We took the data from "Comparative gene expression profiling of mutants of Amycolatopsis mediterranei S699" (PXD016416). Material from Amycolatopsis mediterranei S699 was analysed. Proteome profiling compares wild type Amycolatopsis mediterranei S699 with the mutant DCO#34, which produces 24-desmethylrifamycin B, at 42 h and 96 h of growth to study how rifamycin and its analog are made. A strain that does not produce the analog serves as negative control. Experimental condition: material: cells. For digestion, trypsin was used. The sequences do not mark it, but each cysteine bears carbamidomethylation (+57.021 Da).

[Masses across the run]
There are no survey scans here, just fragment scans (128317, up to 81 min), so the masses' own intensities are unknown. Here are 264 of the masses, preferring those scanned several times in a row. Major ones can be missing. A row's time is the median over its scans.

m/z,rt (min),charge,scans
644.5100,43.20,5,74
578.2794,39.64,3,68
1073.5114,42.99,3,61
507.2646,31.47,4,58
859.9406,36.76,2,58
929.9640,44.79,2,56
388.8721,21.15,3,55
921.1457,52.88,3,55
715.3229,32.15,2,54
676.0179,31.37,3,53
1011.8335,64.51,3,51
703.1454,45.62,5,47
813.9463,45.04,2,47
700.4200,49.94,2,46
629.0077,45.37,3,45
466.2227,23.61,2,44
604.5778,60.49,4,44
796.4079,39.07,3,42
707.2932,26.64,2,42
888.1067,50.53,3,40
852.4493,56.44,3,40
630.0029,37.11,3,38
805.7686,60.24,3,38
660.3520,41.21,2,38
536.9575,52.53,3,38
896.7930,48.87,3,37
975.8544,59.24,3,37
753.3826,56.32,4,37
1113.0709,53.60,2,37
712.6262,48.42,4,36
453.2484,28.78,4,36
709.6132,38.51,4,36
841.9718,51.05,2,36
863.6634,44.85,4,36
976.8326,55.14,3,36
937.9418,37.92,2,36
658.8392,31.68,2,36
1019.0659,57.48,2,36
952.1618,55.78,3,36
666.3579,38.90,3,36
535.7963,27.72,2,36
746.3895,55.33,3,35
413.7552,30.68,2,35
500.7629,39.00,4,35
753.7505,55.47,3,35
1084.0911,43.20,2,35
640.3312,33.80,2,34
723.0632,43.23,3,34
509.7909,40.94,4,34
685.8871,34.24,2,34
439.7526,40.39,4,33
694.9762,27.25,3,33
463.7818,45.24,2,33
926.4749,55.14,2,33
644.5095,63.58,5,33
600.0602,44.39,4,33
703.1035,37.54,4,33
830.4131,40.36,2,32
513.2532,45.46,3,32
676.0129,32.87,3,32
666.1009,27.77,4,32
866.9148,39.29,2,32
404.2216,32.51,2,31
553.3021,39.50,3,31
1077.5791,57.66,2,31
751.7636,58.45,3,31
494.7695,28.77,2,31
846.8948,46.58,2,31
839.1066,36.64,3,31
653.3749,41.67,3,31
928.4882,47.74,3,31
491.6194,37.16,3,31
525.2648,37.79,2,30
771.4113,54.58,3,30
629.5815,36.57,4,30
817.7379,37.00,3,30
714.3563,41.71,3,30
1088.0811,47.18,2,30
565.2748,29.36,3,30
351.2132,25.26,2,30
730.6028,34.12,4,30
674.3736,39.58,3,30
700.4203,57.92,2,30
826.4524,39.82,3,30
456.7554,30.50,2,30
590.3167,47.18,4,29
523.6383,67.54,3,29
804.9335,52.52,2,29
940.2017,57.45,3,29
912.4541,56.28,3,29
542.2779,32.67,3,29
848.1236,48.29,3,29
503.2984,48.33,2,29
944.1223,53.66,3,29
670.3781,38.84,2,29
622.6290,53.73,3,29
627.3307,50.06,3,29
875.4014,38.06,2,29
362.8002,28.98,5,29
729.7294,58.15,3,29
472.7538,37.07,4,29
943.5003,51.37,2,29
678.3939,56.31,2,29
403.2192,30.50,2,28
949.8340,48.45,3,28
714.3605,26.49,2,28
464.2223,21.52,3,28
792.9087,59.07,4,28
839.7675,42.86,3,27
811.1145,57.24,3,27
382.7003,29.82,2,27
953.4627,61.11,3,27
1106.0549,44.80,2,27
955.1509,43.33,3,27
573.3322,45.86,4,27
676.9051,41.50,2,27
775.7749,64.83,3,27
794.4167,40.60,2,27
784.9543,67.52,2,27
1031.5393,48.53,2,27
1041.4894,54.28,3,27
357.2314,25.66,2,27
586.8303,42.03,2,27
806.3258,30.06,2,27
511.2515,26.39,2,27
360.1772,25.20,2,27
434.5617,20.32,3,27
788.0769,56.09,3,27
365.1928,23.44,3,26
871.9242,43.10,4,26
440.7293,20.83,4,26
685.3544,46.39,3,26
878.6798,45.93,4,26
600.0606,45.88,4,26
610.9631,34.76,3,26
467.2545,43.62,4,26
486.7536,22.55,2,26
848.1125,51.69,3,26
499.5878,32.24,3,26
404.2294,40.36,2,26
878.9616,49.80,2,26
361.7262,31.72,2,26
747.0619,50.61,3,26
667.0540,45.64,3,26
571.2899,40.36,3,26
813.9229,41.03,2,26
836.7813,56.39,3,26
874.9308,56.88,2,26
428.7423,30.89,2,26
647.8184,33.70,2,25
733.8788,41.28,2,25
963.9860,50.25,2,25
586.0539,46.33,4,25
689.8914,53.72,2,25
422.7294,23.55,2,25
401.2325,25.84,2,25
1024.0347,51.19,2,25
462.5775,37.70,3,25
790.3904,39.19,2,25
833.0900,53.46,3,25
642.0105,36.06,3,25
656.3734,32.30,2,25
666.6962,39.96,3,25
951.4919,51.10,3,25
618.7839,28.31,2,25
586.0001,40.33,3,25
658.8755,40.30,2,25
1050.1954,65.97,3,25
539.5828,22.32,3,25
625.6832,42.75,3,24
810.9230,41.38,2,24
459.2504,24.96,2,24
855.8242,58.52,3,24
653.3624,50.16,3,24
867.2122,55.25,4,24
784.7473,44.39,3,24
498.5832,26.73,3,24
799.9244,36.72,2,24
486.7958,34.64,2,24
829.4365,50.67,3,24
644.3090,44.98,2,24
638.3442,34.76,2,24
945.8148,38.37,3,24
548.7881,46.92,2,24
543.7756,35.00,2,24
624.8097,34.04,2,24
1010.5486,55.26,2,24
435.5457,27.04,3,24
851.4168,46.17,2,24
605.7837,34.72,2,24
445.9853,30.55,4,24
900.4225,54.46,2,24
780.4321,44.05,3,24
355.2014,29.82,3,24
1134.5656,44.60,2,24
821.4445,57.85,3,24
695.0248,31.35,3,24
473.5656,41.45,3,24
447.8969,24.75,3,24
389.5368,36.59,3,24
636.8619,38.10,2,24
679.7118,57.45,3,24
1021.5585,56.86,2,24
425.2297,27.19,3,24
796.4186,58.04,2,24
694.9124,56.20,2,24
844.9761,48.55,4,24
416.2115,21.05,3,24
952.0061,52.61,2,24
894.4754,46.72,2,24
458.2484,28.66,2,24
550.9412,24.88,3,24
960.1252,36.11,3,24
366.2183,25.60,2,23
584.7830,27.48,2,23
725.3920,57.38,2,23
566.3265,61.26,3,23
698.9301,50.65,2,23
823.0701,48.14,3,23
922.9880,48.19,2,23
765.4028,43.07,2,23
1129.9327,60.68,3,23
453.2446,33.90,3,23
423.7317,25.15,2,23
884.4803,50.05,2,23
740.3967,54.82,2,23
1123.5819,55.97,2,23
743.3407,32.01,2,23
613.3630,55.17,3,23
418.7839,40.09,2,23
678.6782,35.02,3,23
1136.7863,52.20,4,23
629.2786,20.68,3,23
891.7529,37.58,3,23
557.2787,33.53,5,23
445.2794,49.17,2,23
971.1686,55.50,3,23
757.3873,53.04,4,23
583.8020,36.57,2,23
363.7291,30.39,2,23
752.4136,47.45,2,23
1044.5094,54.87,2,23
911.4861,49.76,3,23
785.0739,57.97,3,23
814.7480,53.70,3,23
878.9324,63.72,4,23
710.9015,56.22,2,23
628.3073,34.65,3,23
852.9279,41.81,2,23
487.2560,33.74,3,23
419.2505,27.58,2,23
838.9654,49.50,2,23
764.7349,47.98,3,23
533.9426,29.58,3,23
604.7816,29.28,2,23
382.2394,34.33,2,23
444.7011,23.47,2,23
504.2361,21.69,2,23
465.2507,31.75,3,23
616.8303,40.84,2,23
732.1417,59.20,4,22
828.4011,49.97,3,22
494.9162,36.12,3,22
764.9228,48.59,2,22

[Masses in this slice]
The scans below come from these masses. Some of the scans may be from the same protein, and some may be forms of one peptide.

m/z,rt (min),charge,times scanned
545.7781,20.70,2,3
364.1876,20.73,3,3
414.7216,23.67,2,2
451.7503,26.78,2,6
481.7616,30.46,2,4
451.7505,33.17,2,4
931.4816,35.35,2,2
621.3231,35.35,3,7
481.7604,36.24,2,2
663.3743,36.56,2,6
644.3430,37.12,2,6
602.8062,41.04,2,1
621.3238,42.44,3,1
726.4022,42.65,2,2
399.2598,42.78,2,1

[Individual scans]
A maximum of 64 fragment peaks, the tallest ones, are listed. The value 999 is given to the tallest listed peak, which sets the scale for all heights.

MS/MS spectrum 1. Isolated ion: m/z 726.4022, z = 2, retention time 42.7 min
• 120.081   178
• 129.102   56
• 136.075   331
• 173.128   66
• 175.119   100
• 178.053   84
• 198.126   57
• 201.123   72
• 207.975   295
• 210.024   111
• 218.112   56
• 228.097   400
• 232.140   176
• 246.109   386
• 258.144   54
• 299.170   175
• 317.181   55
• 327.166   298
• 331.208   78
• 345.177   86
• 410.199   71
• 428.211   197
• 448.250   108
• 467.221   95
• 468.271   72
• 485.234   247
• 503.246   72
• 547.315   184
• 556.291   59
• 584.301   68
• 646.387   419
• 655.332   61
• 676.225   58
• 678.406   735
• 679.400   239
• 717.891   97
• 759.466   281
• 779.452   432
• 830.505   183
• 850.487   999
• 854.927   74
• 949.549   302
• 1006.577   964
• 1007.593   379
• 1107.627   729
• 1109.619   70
Assigned peaks: 175.12 is y1 +R; 232.14 is y2 +G; 331.21 is y3 +V; 468.27 is y4 +H; 678.41 is y6 +PL; 779.45 is y7 +T; 850.49 is y8 +A; 949.55 is y9 +V; 1006.58 is y10 +G; 1107.63 is y11 +T; 246.11 is b3 +SGT; 345.18 is b4 +V; 503.25 is b6 +TG; 228.10 is b3-H2O; 327.17 is b4-H2O; 428.21 is b5-H2O; 485.23 is b6-H2O; 584.30 is b7-H2O; 218.11 is a3; 317.18 is a4; 717.89 is parent-NH3++; 173.13 is int(TV-CO); 201.12 is int(TV); 258.14 is int(GTV)
Hits:
  SGTVTGVATPLHVGR: near certain, 99%

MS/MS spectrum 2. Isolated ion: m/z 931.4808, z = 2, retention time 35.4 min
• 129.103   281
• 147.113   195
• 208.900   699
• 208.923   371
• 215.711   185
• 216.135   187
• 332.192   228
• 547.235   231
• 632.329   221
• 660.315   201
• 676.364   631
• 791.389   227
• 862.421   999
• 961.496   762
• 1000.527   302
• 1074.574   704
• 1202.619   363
Assigned peaks: 147.11 is y1 +K; 332.19 is y3 +NA; 676.36 is y7; 791.39 is y8 +D; 862.42 is y9 +A; 961.50 is y10 +V; 1074.57 is y11 +L; 1202.62 is y12 +Q; 216.14 is b2 +SK; 547.24 is b5 +DTD; 660.32 is b6 +I; 1000.53 is b9 +QLV; 129.10 is y1-H2O
Hits:
  SKDTDIQLVADGTSVNAK: near certain, 99%

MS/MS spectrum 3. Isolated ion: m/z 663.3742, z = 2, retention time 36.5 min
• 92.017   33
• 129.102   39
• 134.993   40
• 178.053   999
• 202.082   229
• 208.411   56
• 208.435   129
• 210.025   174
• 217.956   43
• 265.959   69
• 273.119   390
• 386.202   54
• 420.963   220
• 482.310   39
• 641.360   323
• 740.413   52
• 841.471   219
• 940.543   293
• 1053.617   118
Assigned peaks: 641.36 is y6; 841.47 is y8 +TV; 940.54 is y9 +V; 1053.62 is y10 +I; 202.08 is b2 +SN; 273.12 is b3 +A; 386.20 is b4 +I; 129.10 is y1-H2O
Hits:
  SNAIVTVPNSPVK: very likely, 90%

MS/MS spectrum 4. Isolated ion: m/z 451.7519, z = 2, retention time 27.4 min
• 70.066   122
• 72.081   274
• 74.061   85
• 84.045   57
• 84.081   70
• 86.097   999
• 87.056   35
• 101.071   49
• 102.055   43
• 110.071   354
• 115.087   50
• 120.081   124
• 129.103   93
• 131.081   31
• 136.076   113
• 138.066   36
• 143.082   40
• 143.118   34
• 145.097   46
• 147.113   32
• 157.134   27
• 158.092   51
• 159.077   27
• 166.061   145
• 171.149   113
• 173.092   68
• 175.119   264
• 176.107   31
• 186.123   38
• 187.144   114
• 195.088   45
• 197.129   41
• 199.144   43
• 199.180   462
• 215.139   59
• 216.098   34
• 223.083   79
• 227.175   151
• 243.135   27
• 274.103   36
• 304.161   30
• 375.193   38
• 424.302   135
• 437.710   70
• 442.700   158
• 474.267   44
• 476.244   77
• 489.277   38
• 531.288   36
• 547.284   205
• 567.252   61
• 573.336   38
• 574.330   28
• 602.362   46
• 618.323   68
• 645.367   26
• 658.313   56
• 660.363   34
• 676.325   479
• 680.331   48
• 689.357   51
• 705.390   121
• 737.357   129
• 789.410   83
Assigned peaks: 175.12 is y1 +R; 304.16 is y2 +E; 476.24 is y4 +TA; 547.28 is y5 +A; 676.33 is y6 +E; 789.41 is y7 +L; 227.18 is b2 +LL; 158.09 is y1-NH3; 658.31 is y6-H2O; 199.18 is a2; 145.10 is int(AT-CO); 173.09 is int(AT); 215.14 is int(LE-CO); 243.14 is int(LE); 74.06 is immonium T; 84.05 is immonium E-H2O; 86.10 is immonium L/I; 102.06 is immonium E
Hits:
  LLEATAER: near certain, 99%

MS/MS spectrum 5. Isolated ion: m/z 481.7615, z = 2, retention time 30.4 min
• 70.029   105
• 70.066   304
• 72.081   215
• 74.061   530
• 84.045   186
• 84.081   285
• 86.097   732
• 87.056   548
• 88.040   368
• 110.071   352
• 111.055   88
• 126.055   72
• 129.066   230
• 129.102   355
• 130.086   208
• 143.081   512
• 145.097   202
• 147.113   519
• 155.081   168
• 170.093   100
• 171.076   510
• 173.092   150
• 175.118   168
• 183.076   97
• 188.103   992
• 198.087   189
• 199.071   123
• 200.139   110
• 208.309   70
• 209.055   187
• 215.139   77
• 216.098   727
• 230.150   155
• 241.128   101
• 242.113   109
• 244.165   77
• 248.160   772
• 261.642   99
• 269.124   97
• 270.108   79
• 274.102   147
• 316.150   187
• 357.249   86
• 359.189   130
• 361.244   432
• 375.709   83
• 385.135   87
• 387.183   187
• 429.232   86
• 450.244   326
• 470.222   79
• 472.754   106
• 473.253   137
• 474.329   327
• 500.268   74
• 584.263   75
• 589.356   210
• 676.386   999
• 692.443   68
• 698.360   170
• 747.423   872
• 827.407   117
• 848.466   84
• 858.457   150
Assigned peaks: 147.11 is y1 +K; 248.16 is y2 +T; 361.24 is y3 +L; 474.33 is y4 +I; 589.36 is y5 +D; 676.39 is y6 +S; 747.42 is y7 +A; 848.47 is y8 +T; 216.10 is b2 +NT; 129.10 is y1-H2O; 130.09 is y1-NH3; 230.15 is y2-H2O; 198.09 is b2-H2O; 199.07 is b2-NH3; 269.12 is b3-H2O; 270.11 is b3-NH3; 584.26 is b6-H2O; 87.06 is a1; 188.10 is a2; 472.75 is parent-H2O++; 145.10 is int(TA-CO); 155.08 is int(TA-H2O); 173.09 is int(TA); 215.14 is int(LT); 274.10 is int(ASD); 316.15 is int(SDI); 429.23 is int(SDIL); 74.06 is immonium T; 84.08 is immonium K-NH3; 86.10 is immonium L/I; 88.04 is immonium D
Hits:
  NTASDILTK: near certain, 99%

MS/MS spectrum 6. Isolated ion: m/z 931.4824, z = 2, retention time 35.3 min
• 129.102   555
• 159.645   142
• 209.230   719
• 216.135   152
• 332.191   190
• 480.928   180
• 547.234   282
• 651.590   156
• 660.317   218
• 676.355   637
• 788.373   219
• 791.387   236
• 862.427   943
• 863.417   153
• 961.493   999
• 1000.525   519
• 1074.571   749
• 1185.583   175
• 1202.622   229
The same precursor as scan 2 and at about the same time. Recurring here: scan 2's b9, y3, y7, y8, y9, y10, y11 and y12.
Assigned peaks: 332.19 is y3 +NAK; 676.36 is y7; 791.39 is y8 +D; 862.43 is y9 +A; 961.49 is y10 +V; 1074.57 is y11 +L; 1202.62 is y12 +Q; 216.14 is b2 +SK; 547.23 is b5 +DTD; 660.32 is b6 +I; 788.37 is b7 +Q; 1000.53 is b9 +LV; 129.10 is y1-H2O
Hits:
  SKDTDIQLVADGTSVNAK: near certain, 99%

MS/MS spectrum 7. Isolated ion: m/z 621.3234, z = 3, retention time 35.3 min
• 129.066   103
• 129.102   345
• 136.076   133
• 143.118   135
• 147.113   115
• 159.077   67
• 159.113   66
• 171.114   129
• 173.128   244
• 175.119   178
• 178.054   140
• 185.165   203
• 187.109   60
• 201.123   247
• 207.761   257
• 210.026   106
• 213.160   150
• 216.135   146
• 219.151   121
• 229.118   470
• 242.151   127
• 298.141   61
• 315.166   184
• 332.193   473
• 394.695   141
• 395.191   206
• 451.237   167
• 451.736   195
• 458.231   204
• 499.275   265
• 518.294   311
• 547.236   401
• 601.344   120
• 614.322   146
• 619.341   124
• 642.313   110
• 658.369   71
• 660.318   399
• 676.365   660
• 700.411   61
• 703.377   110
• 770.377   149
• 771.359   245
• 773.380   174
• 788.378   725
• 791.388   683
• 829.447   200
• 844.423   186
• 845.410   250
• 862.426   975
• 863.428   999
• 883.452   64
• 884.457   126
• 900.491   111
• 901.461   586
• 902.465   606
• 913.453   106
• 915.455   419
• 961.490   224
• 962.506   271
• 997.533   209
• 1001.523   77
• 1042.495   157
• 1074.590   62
The same neutral mass as scan 2, in a different charge state and at about the same time. The peaks in common include that scan's b6, y1, y3, y7, y8, y9, y10 and y11.
Assigned peaks: 147.11 is y1 +K; 332.19 is y3 +NA; 518.29 is y5 +SV; 619.34 is y6 +T; 676.37 is y7 +G; 791.39 is y8 +D; 862.43 is y9 +A; 961.49 is y10 +V; 1074.59 is y11 +L; 658.37 is y13++ +IQ; 216.14 is b2 +SK; 547.24 is b5 +DTD; 660.32 is b6 +I; 788.38 is b7 +Q; 394.70 is b7++; 901.46 is b8 +L; 451.24 is b8++; 129.10 is y1-H2O; 201.12 is y2-NH3; 315.17 is y3-NH3; 773.38 is y8-H2O; 844.42 is y9-H2O; 845.41 is y9-NH3; 642.31 is b6-H2O; 770.38 is b7-H2O; 771.36 is b7-NH3; 883.45 is b8-H2O; 143.12 is int(VA-CO); 159.08 is int(GT); 159.11 is int(SV-CO); 171.11 is int(VA); 185.17 is int(LV-CO); 187.11 is int(SV); 213.16 is int(LV); 229.12 is int(DI); 242.15 is int(IQ); 863.43 is y9 M+1; 902.47 is b8 M+1
Hits:
  SKDTDIQLVADGTSVNAK: near certain, 99%

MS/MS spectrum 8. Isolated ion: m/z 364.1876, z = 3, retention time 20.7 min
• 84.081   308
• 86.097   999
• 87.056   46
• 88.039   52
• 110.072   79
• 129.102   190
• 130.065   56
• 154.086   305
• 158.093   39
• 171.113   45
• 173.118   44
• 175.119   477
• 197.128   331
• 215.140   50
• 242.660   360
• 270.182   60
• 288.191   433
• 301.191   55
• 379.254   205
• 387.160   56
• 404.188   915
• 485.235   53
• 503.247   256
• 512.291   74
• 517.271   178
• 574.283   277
Assigned peaks: 175.12 is y1 +R; 404.19 is y3 +ND; 517.27 is y4 +I; 301.19 is b3 +KAT; 503.25 is b5 +SD; 574.28 is b6 +A; 158.09 is y1-NH3; 387.16 is y3-NH3; 485.24 is b5-H2O; 84.08 is immonium K-NH3; 86.10 is immonium L/I; 87.06 is immonium N; 88.04 is immonium D
Hits:
  KATSDAINDR: near certain, 99%

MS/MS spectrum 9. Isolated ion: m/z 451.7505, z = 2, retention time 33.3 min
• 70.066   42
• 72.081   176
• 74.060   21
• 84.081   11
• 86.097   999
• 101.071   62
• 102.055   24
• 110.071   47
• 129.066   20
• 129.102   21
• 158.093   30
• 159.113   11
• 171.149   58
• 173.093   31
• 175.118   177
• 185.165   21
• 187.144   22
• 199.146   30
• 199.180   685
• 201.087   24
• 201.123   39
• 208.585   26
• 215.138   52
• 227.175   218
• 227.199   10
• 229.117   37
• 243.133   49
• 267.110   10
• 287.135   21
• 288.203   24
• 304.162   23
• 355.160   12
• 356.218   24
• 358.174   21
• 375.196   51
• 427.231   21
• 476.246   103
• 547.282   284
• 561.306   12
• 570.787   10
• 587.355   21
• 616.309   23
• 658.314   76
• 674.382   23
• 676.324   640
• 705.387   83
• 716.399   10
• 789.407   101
Same precursor as scan 4, but 6 min later. Shared peaks include that scan's b2, y1, y2, y4, y5, y6 and y7.
Assigned peaks: 175.12 is y1 +R; 304.16 is y2 +E; 375.20 is y3 +A; 476.25 is y4 +T; 547.28 is y5 +A; 676.32 is y6 +E; 789.41 is y7 +L; 227.18 is b2 +LL; 356.22 is b3 +E; 158.09 is y1-NH3; 287.14 is y2-NH3; 358.17 is y3-NH3; 658.31 is y6-H2O; 199.18 is a2; 173.09 is int(AT); 201.09 is int(EA); 215.14 is int(LE-CO); 243.13 is int(LE); 74.06 is immonium T; 86.10 is immonium L/I; 102.06 is immonium E
Hits:
  LLEATAER: near certain, 99%

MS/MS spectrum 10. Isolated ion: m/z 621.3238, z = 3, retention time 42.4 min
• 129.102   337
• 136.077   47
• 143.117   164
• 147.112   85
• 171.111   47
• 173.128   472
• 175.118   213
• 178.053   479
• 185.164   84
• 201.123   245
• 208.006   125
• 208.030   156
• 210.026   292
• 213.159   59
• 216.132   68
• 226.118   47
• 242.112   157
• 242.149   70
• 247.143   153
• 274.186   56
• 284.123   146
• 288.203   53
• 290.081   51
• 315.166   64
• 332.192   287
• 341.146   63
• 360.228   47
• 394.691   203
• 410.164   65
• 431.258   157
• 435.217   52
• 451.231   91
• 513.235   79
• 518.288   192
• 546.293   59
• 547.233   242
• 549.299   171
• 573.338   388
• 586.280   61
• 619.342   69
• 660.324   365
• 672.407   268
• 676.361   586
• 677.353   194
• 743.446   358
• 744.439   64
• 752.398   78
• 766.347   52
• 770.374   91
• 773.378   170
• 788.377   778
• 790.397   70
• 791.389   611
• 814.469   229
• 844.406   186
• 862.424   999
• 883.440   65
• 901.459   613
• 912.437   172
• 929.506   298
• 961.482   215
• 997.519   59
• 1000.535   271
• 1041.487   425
Same neutral mass as scan 6, at another charge, but 7 min later. Recurring here: that scan's b6, b7, b9, y3, y7, y8, y9 and y10.
Assigned peaks: 147.11 is y1 +K; 332.19 is y3 +NA; 431.26 is y4 +V; 518.29 is y5 +S; 619.34 is y6 +T; 676.36 is y7 +G; 791.39 is y8 +D; 862.42 is y9 +A; 961.48 is y10 +V; 216.13 is b2 +SK; 547.23 is b5 +DTD; 660.32 is b6 +I; 788.38 is b7 +Q; 394.69 is b7++; 901.46 is b8 +L; 451.23 is b8++; 1000.54 is b9 +V; 129.10 is y1-H2O; 201.12 is y2-NH3; 315.17 is y3-NH3; 773.38 is y8-H2O; 844.41 is y9-H2O; 770.37 is b7-H2O; 883.44 is b8-H2O; 143.12 is int(VA-CO); 171.11 is int(VA); 185.16 is int(LV-CO); 213.16 is int(LV); 242.15 is int(IQ)
Hits:
  SKDTDIQLVADGTSVNAK: near certain, 99%

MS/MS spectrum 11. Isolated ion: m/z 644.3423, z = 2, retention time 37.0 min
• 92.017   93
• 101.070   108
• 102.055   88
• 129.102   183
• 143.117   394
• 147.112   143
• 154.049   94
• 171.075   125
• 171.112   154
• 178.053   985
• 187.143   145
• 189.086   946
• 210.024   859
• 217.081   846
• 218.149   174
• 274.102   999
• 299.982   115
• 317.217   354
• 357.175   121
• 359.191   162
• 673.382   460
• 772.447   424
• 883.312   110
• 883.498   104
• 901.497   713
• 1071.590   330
Assigned peaks: 147.11 is y1 +K; 218.15 is y2 +A; 317.22 is y3 +V; 673.38 is y6 +EQV; 772.45 is y7 +V; 901.50 is y8 +E; 1071.59 is y10 +GL; 217.08 is b2 +SE; 274.10 is b3 +G; 129.10 is y1-H2O; 189.09 is a2; 143.12 is int(GL-CO); 171.11 is int(GL); 357.18 is int(VEQ); 101.07 is immonium Q; 102.06 is immonium E
Hits:
  SEGLEVEQVVAK: near certain, 99%

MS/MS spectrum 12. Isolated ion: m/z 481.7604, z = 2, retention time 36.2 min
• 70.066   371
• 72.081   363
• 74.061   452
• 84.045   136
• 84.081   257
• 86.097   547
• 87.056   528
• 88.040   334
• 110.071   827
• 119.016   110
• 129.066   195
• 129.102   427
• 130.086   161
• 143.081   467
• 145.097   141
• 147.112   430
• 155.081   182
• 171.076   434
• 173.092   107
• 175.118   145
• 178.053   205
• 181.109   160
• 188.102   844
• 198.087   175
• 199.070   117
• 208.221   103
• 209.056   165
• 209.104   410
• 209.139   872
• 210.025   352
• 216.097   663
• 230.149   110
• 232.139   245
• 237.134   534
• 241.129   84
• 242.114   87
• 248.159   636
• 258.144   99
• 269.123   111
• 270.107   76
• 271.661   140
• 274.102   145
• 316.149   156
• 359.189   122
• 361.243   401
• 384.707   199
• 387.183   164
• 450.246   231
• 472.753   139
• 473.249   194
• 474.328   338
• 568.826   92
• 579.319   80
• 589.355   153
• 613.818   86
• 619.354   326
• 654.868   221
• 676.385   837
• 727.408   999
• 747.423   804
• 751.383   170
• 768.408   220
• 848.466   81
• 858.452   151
The same precursor as scan 5, but 6 min later. Recurring here: that scan's y1, y2, y3, y4, y5, y6, y7 and y8.
Assigned peaks: 147.11 is y1 +K; 248.16 is y2 +T; 361.24 is y3 +L; 474.33 is y4 +I; 589.36 is y5 +D; 676.39 is y6 +S; 747.42 is y7 +A; 848.47 is y8 +T; 216.10 is b2 +NT; 129.10 is y1-H2O; 130.09 is y1-NH3; 230.15 is y2-H2O; 198.09 is b2-H2O; 199.07 is b2-NH3; 269.12 is b3-H2O; 270.11 is b3-NH3; 87.06 is a1; 188.10 is a2; 472.75 is parent-H2O++; 473.25 is parent-NH3++; 274.10 is int(ASD); 316.15 is int(SDI); 74.06 is immonium T; 84.08 is immonium K-NH3; 86.10 is immonium L/I; 88.04 is immonium D
Hits:
  NTASDILTK: near certain, 99%

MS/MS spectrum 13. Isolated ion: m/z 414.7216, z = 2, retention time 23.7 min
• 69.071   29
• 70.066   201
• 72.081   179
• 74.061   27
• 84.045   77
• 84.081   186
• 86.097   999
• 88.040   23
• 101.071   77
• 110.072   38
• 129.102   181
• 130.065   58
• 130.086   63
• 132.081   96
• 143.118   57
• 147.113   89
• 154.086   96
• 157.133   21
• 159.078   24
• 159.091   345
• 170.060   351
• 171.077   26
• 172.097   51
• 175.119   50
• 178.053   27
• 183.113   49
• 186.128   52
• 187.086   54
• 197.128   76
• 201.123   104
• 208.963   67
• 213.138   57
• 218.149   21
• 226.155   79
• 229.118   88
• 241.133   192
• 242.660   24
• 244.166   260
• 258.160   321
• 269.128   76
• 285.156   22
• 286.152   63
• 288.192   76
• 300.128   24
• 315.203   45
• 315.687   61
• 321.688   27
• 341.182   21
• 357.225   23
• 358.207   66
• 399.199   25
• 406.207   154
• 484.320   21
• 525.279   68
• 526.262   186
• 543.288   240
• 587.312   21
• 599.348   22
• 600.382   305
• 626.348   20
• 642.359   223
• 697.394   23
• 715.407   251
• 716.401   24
Assigned peaks: 147.11 is y1 +K; 244.17 is y2 +P; 358.21 is y3 +N; 543.29 is y5 +QG; 642.36 is y6 +V; 321.69 is y6++; 286.15 is b2 +WV; 129.10 is y1-H2O; 130.09 is y1-NH3; 226.16 is y2-H2O; 341.18 is y3-NH3; 526.26 is y5-NH3; 258.16 is a2; 406.21 is parent-NH3++; 285.16 is int(VQG); 300.13 is int(QGN); 399.20 is int(VQGN); 70.07 is immonium P; 72.08 is immonium V; 84.05 is immonium Q-NH3; 84.08 is immonium K-NH3; 101.07 is immonium Q; 159.09 is immonium W
Hits:
  WVQGNPK: near certain, 99%

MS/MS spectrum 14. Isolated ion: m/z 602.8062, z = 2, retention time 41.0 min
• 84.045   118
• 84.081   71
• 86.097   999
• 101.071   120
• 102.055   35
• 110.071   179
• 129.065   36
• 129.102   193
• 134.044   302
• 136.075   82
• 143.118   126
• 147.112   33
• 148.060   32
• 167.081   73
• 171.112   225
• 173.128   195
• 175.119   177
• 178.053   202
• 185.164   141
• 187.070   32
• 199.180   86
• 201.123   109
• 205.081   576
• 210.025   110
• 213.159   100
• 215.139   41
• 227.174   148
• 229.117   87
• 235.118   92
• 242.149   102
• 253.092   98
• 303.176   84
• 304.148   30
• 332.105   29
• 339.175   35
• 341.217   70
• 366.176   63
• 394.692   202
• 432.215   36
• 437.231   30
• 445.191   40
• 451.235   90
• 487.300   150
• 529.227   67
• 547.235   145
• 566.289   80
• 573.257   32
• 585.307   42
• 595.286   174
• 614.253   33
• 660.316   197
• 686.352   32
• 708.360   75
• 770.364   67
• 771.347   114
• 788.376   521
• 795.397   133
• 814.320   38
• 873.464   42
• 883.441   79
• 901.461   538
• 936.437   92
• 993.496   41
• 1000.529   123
Compared with scan 2, the neutral mass is about 657.35 Da lighter. The peaks in common include that scan's b5, b6 and b9. Shifted by that mass: that scan's y8 to 134.04 (y1 here), y10 to 304.15 (y3 here).
Assigned peaks: 134.04 is y1 +D; 205.08 is y2 +A; 304.15 is y3 +V; 547.24 is b5; 660.32 is b6 +I; 788.38 is b7 +Q; 394.69 is b7++; 901.46 is b8 +L; 451.24 is b8++; 1000.53 is b9 +V; 187.07 is y2-H2O; 529.23 is b5-H2O; 770.36 is b7-H2O; 771.35 is b7-NH3; 873.46 is a8; 143.12 is int(VA-CO); 171.11 is int(VA); 185.16 is int(LV-CO); 201.12 is int(DI-CO); 213.16 is int(LV); 229.12 is int(DI); 242.15 is int(IQ); 332.11 is int(DTD); 341.22 is int(QLV); 445.19 is int(DTDI); 84.05 is immonium Q-NH3; 84.08 is immonium K-NH3; 86.10 is immonium L/I; 101.07 is immonium Q
Hits:
  SKDTDIQLVAD: near certain, 99%

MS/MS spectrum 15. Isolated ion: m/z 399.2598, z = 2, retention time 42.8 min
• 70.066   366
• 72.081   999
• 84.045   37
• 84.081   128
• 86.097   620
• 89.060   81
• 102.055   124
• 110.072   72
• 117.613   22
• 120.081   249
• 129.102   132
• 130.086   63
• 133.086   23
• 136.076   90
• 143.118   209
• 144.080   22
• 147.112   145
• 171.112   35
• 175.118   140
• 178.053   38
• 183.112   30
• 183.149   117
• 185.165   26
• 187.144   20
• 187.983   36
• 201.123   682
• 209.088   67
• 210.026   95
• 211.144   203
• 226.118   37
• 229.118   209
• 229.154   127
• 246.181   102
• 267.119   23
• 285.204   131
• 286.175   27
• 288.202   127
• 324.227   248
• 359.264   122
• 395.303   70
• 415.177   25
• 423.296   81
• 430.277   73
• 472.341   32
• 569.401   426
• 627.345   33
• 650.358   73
Assigned peaks: 147.11 is y1 +K; 246.18 is y2 +V; 359.26 is y3 +L; 569.40 is y5 +PL; 285.20 is y5++; 229.12 is b2 +VE; 129.10 is y1-H2O; 130.09 is y1-NH3; 229.15 is y2-NH3; 201.12 is a2; 183.15 is int(PL-CO); 211.14 is int(PL); 324.23 is int(PLL); 423.30 is int(PLLV); 70.07 is immonium P; 72.08 is immonium V; 84.05 is immonium E-H2O; 84.08 is immonium K-NH3; 86.10 is immonium L/I; 102.06 is immonium E
Hits:
  VEPLLVK: near certain, 98%

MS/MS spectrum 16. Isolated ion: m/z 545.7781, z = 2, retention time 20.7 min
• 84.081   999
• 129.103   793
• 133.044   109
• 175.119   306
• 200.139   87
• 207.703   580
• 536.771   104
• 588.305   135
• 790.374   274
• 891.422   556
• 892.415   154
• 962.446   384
Assigned peaks: 175.12 is y1 +R; 588.31 is y5; 790.37 is y7 +SD; 891.42 is y8 +T; 962.45 is y9 +A; 200.14 is b2 +KA; 536.77 is parent-H2O++; 84.08 is immonium K-NH3
Hits:
  KATSDAINDR: near certain, 99%

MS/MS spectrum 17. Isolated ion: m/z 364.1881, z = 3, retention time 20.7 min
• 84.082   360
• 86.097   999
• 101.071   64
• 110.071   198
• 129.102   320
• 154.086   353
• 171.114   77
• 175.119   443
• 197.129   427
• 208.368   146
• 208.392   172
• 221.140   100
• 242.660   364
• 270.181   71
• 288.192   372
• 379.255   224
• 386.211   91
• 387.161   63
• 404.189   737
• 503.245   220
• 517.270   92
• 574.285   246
The same precursor as scan 8 and at about the same time. The peaks in common include that scan's b5, b6, y1, y3 and y4.
Assigned peaks: 175.12 is y1 +R; 404.19 is y3 +ND; 517.27 is y4 +I; 503.25 is b5; 574.29 is b6 +A; 387.16 is y3-NH3; 84.08 is immonium K-NH3; 86.10 is immonium L/I
Hits:
  KATSDAINDR: very likely, 90%

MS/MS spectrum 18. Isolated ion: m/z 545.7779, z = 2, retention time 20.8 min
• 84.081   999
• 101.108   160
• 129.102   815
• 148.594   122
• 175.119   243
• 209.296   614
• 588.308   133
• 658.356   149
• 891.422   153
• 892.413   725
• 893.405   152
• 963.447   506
The same precursor as scan 16 and at about the same time. Recurring here: scan 16's y1, y5 and y8.
Assigned peaks: 175.12 is y1 +R; 588.31 is y5; 891.42 is y8 +TSD; 101.11 is a1; 84.08 is immonium K-NH3
Hits:
  KATSDAINDR: very likely, 90%

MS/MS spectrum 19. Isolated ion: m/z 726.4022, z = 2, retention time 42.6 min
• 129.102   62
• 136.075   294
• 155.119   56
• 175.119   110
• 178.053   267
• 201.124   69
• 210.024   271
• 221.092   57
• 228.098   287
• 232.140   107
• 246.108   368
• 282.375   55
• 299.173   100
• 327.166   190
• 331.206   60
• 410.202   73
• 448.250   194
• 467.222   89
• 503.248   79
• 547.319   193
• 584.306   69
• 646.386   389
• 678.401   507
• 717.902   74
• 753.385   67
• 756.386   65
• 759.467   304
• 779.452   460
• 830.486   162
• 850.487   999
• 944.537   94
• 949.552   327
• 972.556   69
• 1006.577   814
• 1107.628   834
Same precursor as scan 1 and at about the same time. Recurring here: that scan's y2, y3, y6, y7, y8, y9, y10 and y11.
Assigned peaks: 175.12 is y1 +R; 232.14 is y2 +G; 331.21 is y3 +V; 678.40 is y6 +PLH; 779.45 is y7 +T; 850.49 is y8 +A; 949.55 is y9 +V; 1006.58 is y10 +G; 1107.63 is y11 +T; 246.11 is b3 +SGT; 503.25 is b6 +VTG; 228.10 is b3-H2O; 327.17 is b4-H2O; 584.31 is b7-H2O; 756.39 is b9-H2O; 201.12 is int(TV)
Hits:
  SGTVTGVATPLHVGR: near certain, 99%

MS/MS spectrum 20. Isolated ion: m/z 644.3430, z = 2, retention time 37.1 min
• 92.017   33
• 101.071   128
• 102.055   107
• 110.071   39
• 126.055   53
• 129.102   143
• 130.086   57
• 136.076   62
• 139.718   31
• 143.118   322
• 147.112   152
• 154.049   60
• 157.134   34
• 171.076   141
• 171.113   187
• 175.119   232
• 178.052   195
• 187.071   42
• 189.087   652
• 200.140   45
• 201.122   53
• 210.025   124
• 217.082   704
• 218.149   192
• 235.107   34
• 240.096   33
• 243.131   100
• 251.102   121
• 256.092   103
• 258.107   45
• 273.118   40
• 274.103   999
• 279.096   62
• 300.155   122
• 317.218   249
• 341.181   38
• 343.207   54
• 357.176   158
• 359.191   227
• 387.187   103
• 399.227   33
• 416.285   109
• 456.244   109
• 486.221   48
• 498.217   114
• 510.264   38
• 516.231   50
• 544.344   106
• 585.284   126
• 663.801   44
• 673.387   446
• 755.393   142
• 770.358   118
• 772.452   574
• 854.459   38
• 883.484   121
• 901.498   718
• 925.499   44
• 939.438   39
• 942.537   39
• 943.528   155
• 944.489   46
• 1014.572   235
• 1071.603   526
The same precursor as scan 11 and at about the same time. Recurring here: scan 11's b3, y1, y2, y3, y6, y7, y8 and y10.
Assigned peaks: 147.11 is y1 +K; 218.15 is y2 +A; 317.22 is y3 +V; 416.29 is y4 +V; 544.34 is y5 +Q; 673.39 is y6 +E; 772.45 is y7 +V; 901.50 is y8 +E; 1014.57 is y9 +L; 1071.60 is y10 +G; 217.08 is b2 +SE; 274.10 is b3 +G; 387.19 is b4 +L; 516.23 is b5 +E; 129.10 is y1-H2O; 130.09 is y1-NH3; 200.14 is y2-H2O; 201.12 is y2-NH3; 883.48 is y8-H2O; 256.09 is b3-H2O; 498.22 is b5-H2O; 189.09 is a2; 359.19 is a4; 143.12 is int(GL-CO); 171.11 is int(GL); 187.07 is int(EG); 240.10 is int(EQ-H2O); 243.13 is int(LE); 258.11 is int(EQ); 300.16 is int(EGL); 357.18 is int(VEQ); 456.24 is int(VEQV); 486.22 is int(EVEQ); 101.07 is immonium Q; 102.06 is immonium E
Hits:
  SEGLEVEQVVAK: near certain, 99%

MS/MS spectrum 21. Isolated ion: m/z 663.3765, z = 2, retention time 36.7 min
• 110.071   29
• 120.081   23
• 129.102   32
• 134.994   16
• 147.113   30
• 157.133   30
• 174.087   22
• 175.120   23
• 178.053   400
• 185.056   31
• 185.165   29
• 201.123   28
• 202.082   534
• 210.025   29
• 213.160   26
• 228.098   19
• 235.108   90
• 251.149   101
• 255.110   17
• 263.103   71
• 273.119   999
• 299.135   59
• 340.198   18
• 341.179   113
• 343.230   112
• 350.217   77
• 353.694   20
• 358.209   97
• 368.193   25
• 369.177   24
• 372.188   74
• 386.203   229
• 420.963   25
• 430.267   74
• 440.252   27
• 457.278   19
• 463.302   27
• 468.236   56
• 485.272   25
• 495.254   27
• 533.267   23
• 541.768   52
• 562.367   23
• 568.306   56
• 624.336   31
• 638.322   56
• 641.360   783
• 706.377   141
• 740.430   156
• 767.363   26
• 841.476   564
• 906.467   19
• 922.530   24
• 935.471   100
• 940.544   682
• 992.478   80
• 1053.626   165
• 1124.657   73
Same precursor as scan 3 and at about the same time. Recurring here: that scan's b2, b3, b4, y6, y8, y9 and y10.
Assigned peaks: 147.11 is y1 +K; 343.23 is y3 +PV; 430.27 is y4 +S; 641.36 is y6 +PN; 740.43 is y7 +V; 841.48 is y8 +T; 940.54 is y9 +V; 1053.63 is y10 +I; 1124.66 is y11 +A; 202.08 is b2 +SN; 273.12 is b3 +A; 386.20 is b4 +I; 485.27 is b5 +V; 129.10 is y1-H2O; 624.34 is y6-NH3; 922.53 is y9-H2O; 185.06 is b2-NH3; 255.11 is b3-H2O; 368.19 is b4-H2O; 369.18 is b4-NH3; 568.31 is b6-H2O; 174.09 is a2; 358.21 is a4; 457.28 is a5; 185.17 is int(IV-CO); 201.12 is int(VT); 213.16 is int(IV); 299.14 is int(PNS); 495.25 is int(PNSPV)
Hits:
  SNAIVTVPNSPVK: near certain, 99%

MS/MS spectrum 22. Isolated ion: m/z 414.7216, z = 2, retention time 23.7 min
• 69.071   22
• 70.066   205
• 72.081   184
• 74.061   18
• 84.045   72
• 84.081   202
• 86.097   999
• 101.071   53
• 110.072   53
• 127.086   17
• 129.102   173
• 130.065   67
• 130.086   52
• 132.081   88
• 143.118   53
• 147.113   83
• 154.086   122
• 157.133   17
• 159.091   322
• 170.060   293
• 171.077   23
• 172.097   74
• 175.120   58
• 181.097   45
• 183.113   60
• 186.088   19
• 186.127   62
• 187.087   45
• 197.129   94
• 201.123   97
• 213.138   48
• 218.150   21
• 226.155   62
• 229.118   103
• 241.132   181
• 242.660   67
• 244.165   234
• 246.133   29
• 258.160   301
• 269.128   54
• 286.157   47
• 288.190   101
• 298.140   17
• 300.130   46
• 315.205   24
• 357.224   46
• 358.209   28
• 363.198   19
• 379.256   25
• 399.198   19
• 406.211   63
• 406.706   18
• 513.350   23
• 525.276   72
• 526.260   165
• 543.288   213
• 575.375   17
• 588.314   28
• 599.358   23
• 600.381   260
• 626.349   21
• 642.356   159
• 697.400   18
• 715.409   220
Same precursor as scan 13 and at about the same time. The peaks in common include scan 13's b2, y1, y2, y3, y5 and y6.
Assigned peaks: 147.11 is y1 +K; 244.17 is y2 +P; 358.21 is y3 +N; 543.29 is y5 +QG; 642.36 is y6 +V; 286.16 is b2 +WV; 129.10 is y1-H2O; 130.09 is y1-NH3; 226.16 is y2-H2O; 526.26 is y5-NH3; 258.16 is a2; 406.21 is parent-NH3++; 300.13 is int(QGN); 399.20 is int(VQGN); 70.07 is immonium P; 72.08 is immonium V; 84.05 is immonium Q-NH3; 84.08 is immonium K-NH3; 101.07 is immonium Q; 159.09 is immonium W
Hits:
  WVQGNPK: near certain, 99%

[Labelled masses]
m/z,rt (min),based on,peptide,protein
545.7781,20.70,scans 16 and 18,KATSDAINDR,Sulfonate/nitrate/taurine ABC transporter periplasmic protein (A0A9R0P6V8)
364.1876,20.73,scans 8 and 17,KATSDAINDR,Sulfonate/nitrate/taurine ABC transporter periplasmic protein (A0A9R0P6V8)
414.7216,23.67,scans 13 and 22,WVQGNPK,Sulfonate/nitrate/taurine ABC transporter periplasmic protein (A0A9R0P6V8)
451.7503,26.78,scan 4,LLEATAER,Aromatic compounds degradation protein paaI (A0A9R0P1V0)
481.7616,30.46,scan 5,NTASDILTK,Sulfonate/nitrate/taurine ABC transporter periplasmic protein (A0A9R0P6V8)
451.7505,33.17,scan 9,LLEATAER,Aromatic compounds degradation protein paaI (A0A9R0P1V0)
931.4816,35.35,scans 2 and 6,SKDTDIQLVADGTSVNAK,Sulfonate/nitrate/taurine ABC transporter periplasmic protein (A0A9R0P6V8)
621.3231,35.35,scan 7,SKDTDIQLVADGTSVNAK,Sulfonate/nitrate/taurine ABC transporter periplasmic protein (A0A9R0P6V8)
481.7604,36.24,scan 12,NTASDILTK,Sulfonate/nitrate/taurine ABC transporter periplasmic protein (A0A9R0P6V8)
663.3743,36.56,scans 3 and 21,SNAIVTVPNSPVK,Sulfonate/nitrate/taurine ABC transporter periplasmic protein (A0A9R0P6V8)
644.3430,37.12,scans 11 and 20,SEGLEVEQVVAK,Sulfonate/nitrate/taurine ABC transporter periplasmic protein (A0A9R0P6V8)
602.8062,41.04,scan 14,SKDTDIQLVAD,Sulfonate/nitrate/taurine ABC transporter periplasmic protein (A0A9R0P6V8)
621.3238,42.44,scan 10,SKDTDIQLVADGTSVNAK,Sulfonate/nitrate/taurine ABC transporter periplasmic protein (A0A9R0P6V8)
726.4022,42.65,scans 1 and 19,SGTVTGVATPLHVGR,Aromatic compounds degradation protein paaI (A0A9R0P1V0)
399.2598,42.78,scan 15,VEPLLVK,Sulfonate/nitrate/taurine ABC transporter periplasmic protein (A0A9R0P6V8)

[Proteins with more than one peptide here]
- Scans 1, 4, 9 and 19: 2 peptides of Aromatic compounds degradation protein paaI (RAM_31465, A0A9R0P1V0). These scans cover residues 33-40 and 99-113 of its 146 residues.
- Scans 2, 3, 5, 6, 7, 8, 10, 11, 12, 13, 14, 15, 16, 17, 18, 20, 21 and 22: 8 peptides of Sulfonate/nitrate/taurine ABC transporter periplasmic protein (RAM_43795, A0A9R0P6V8). These scans cover residues 74-85, 114-144, 160-168, 244-250, 261-270 and 273-279 of its 334 residues.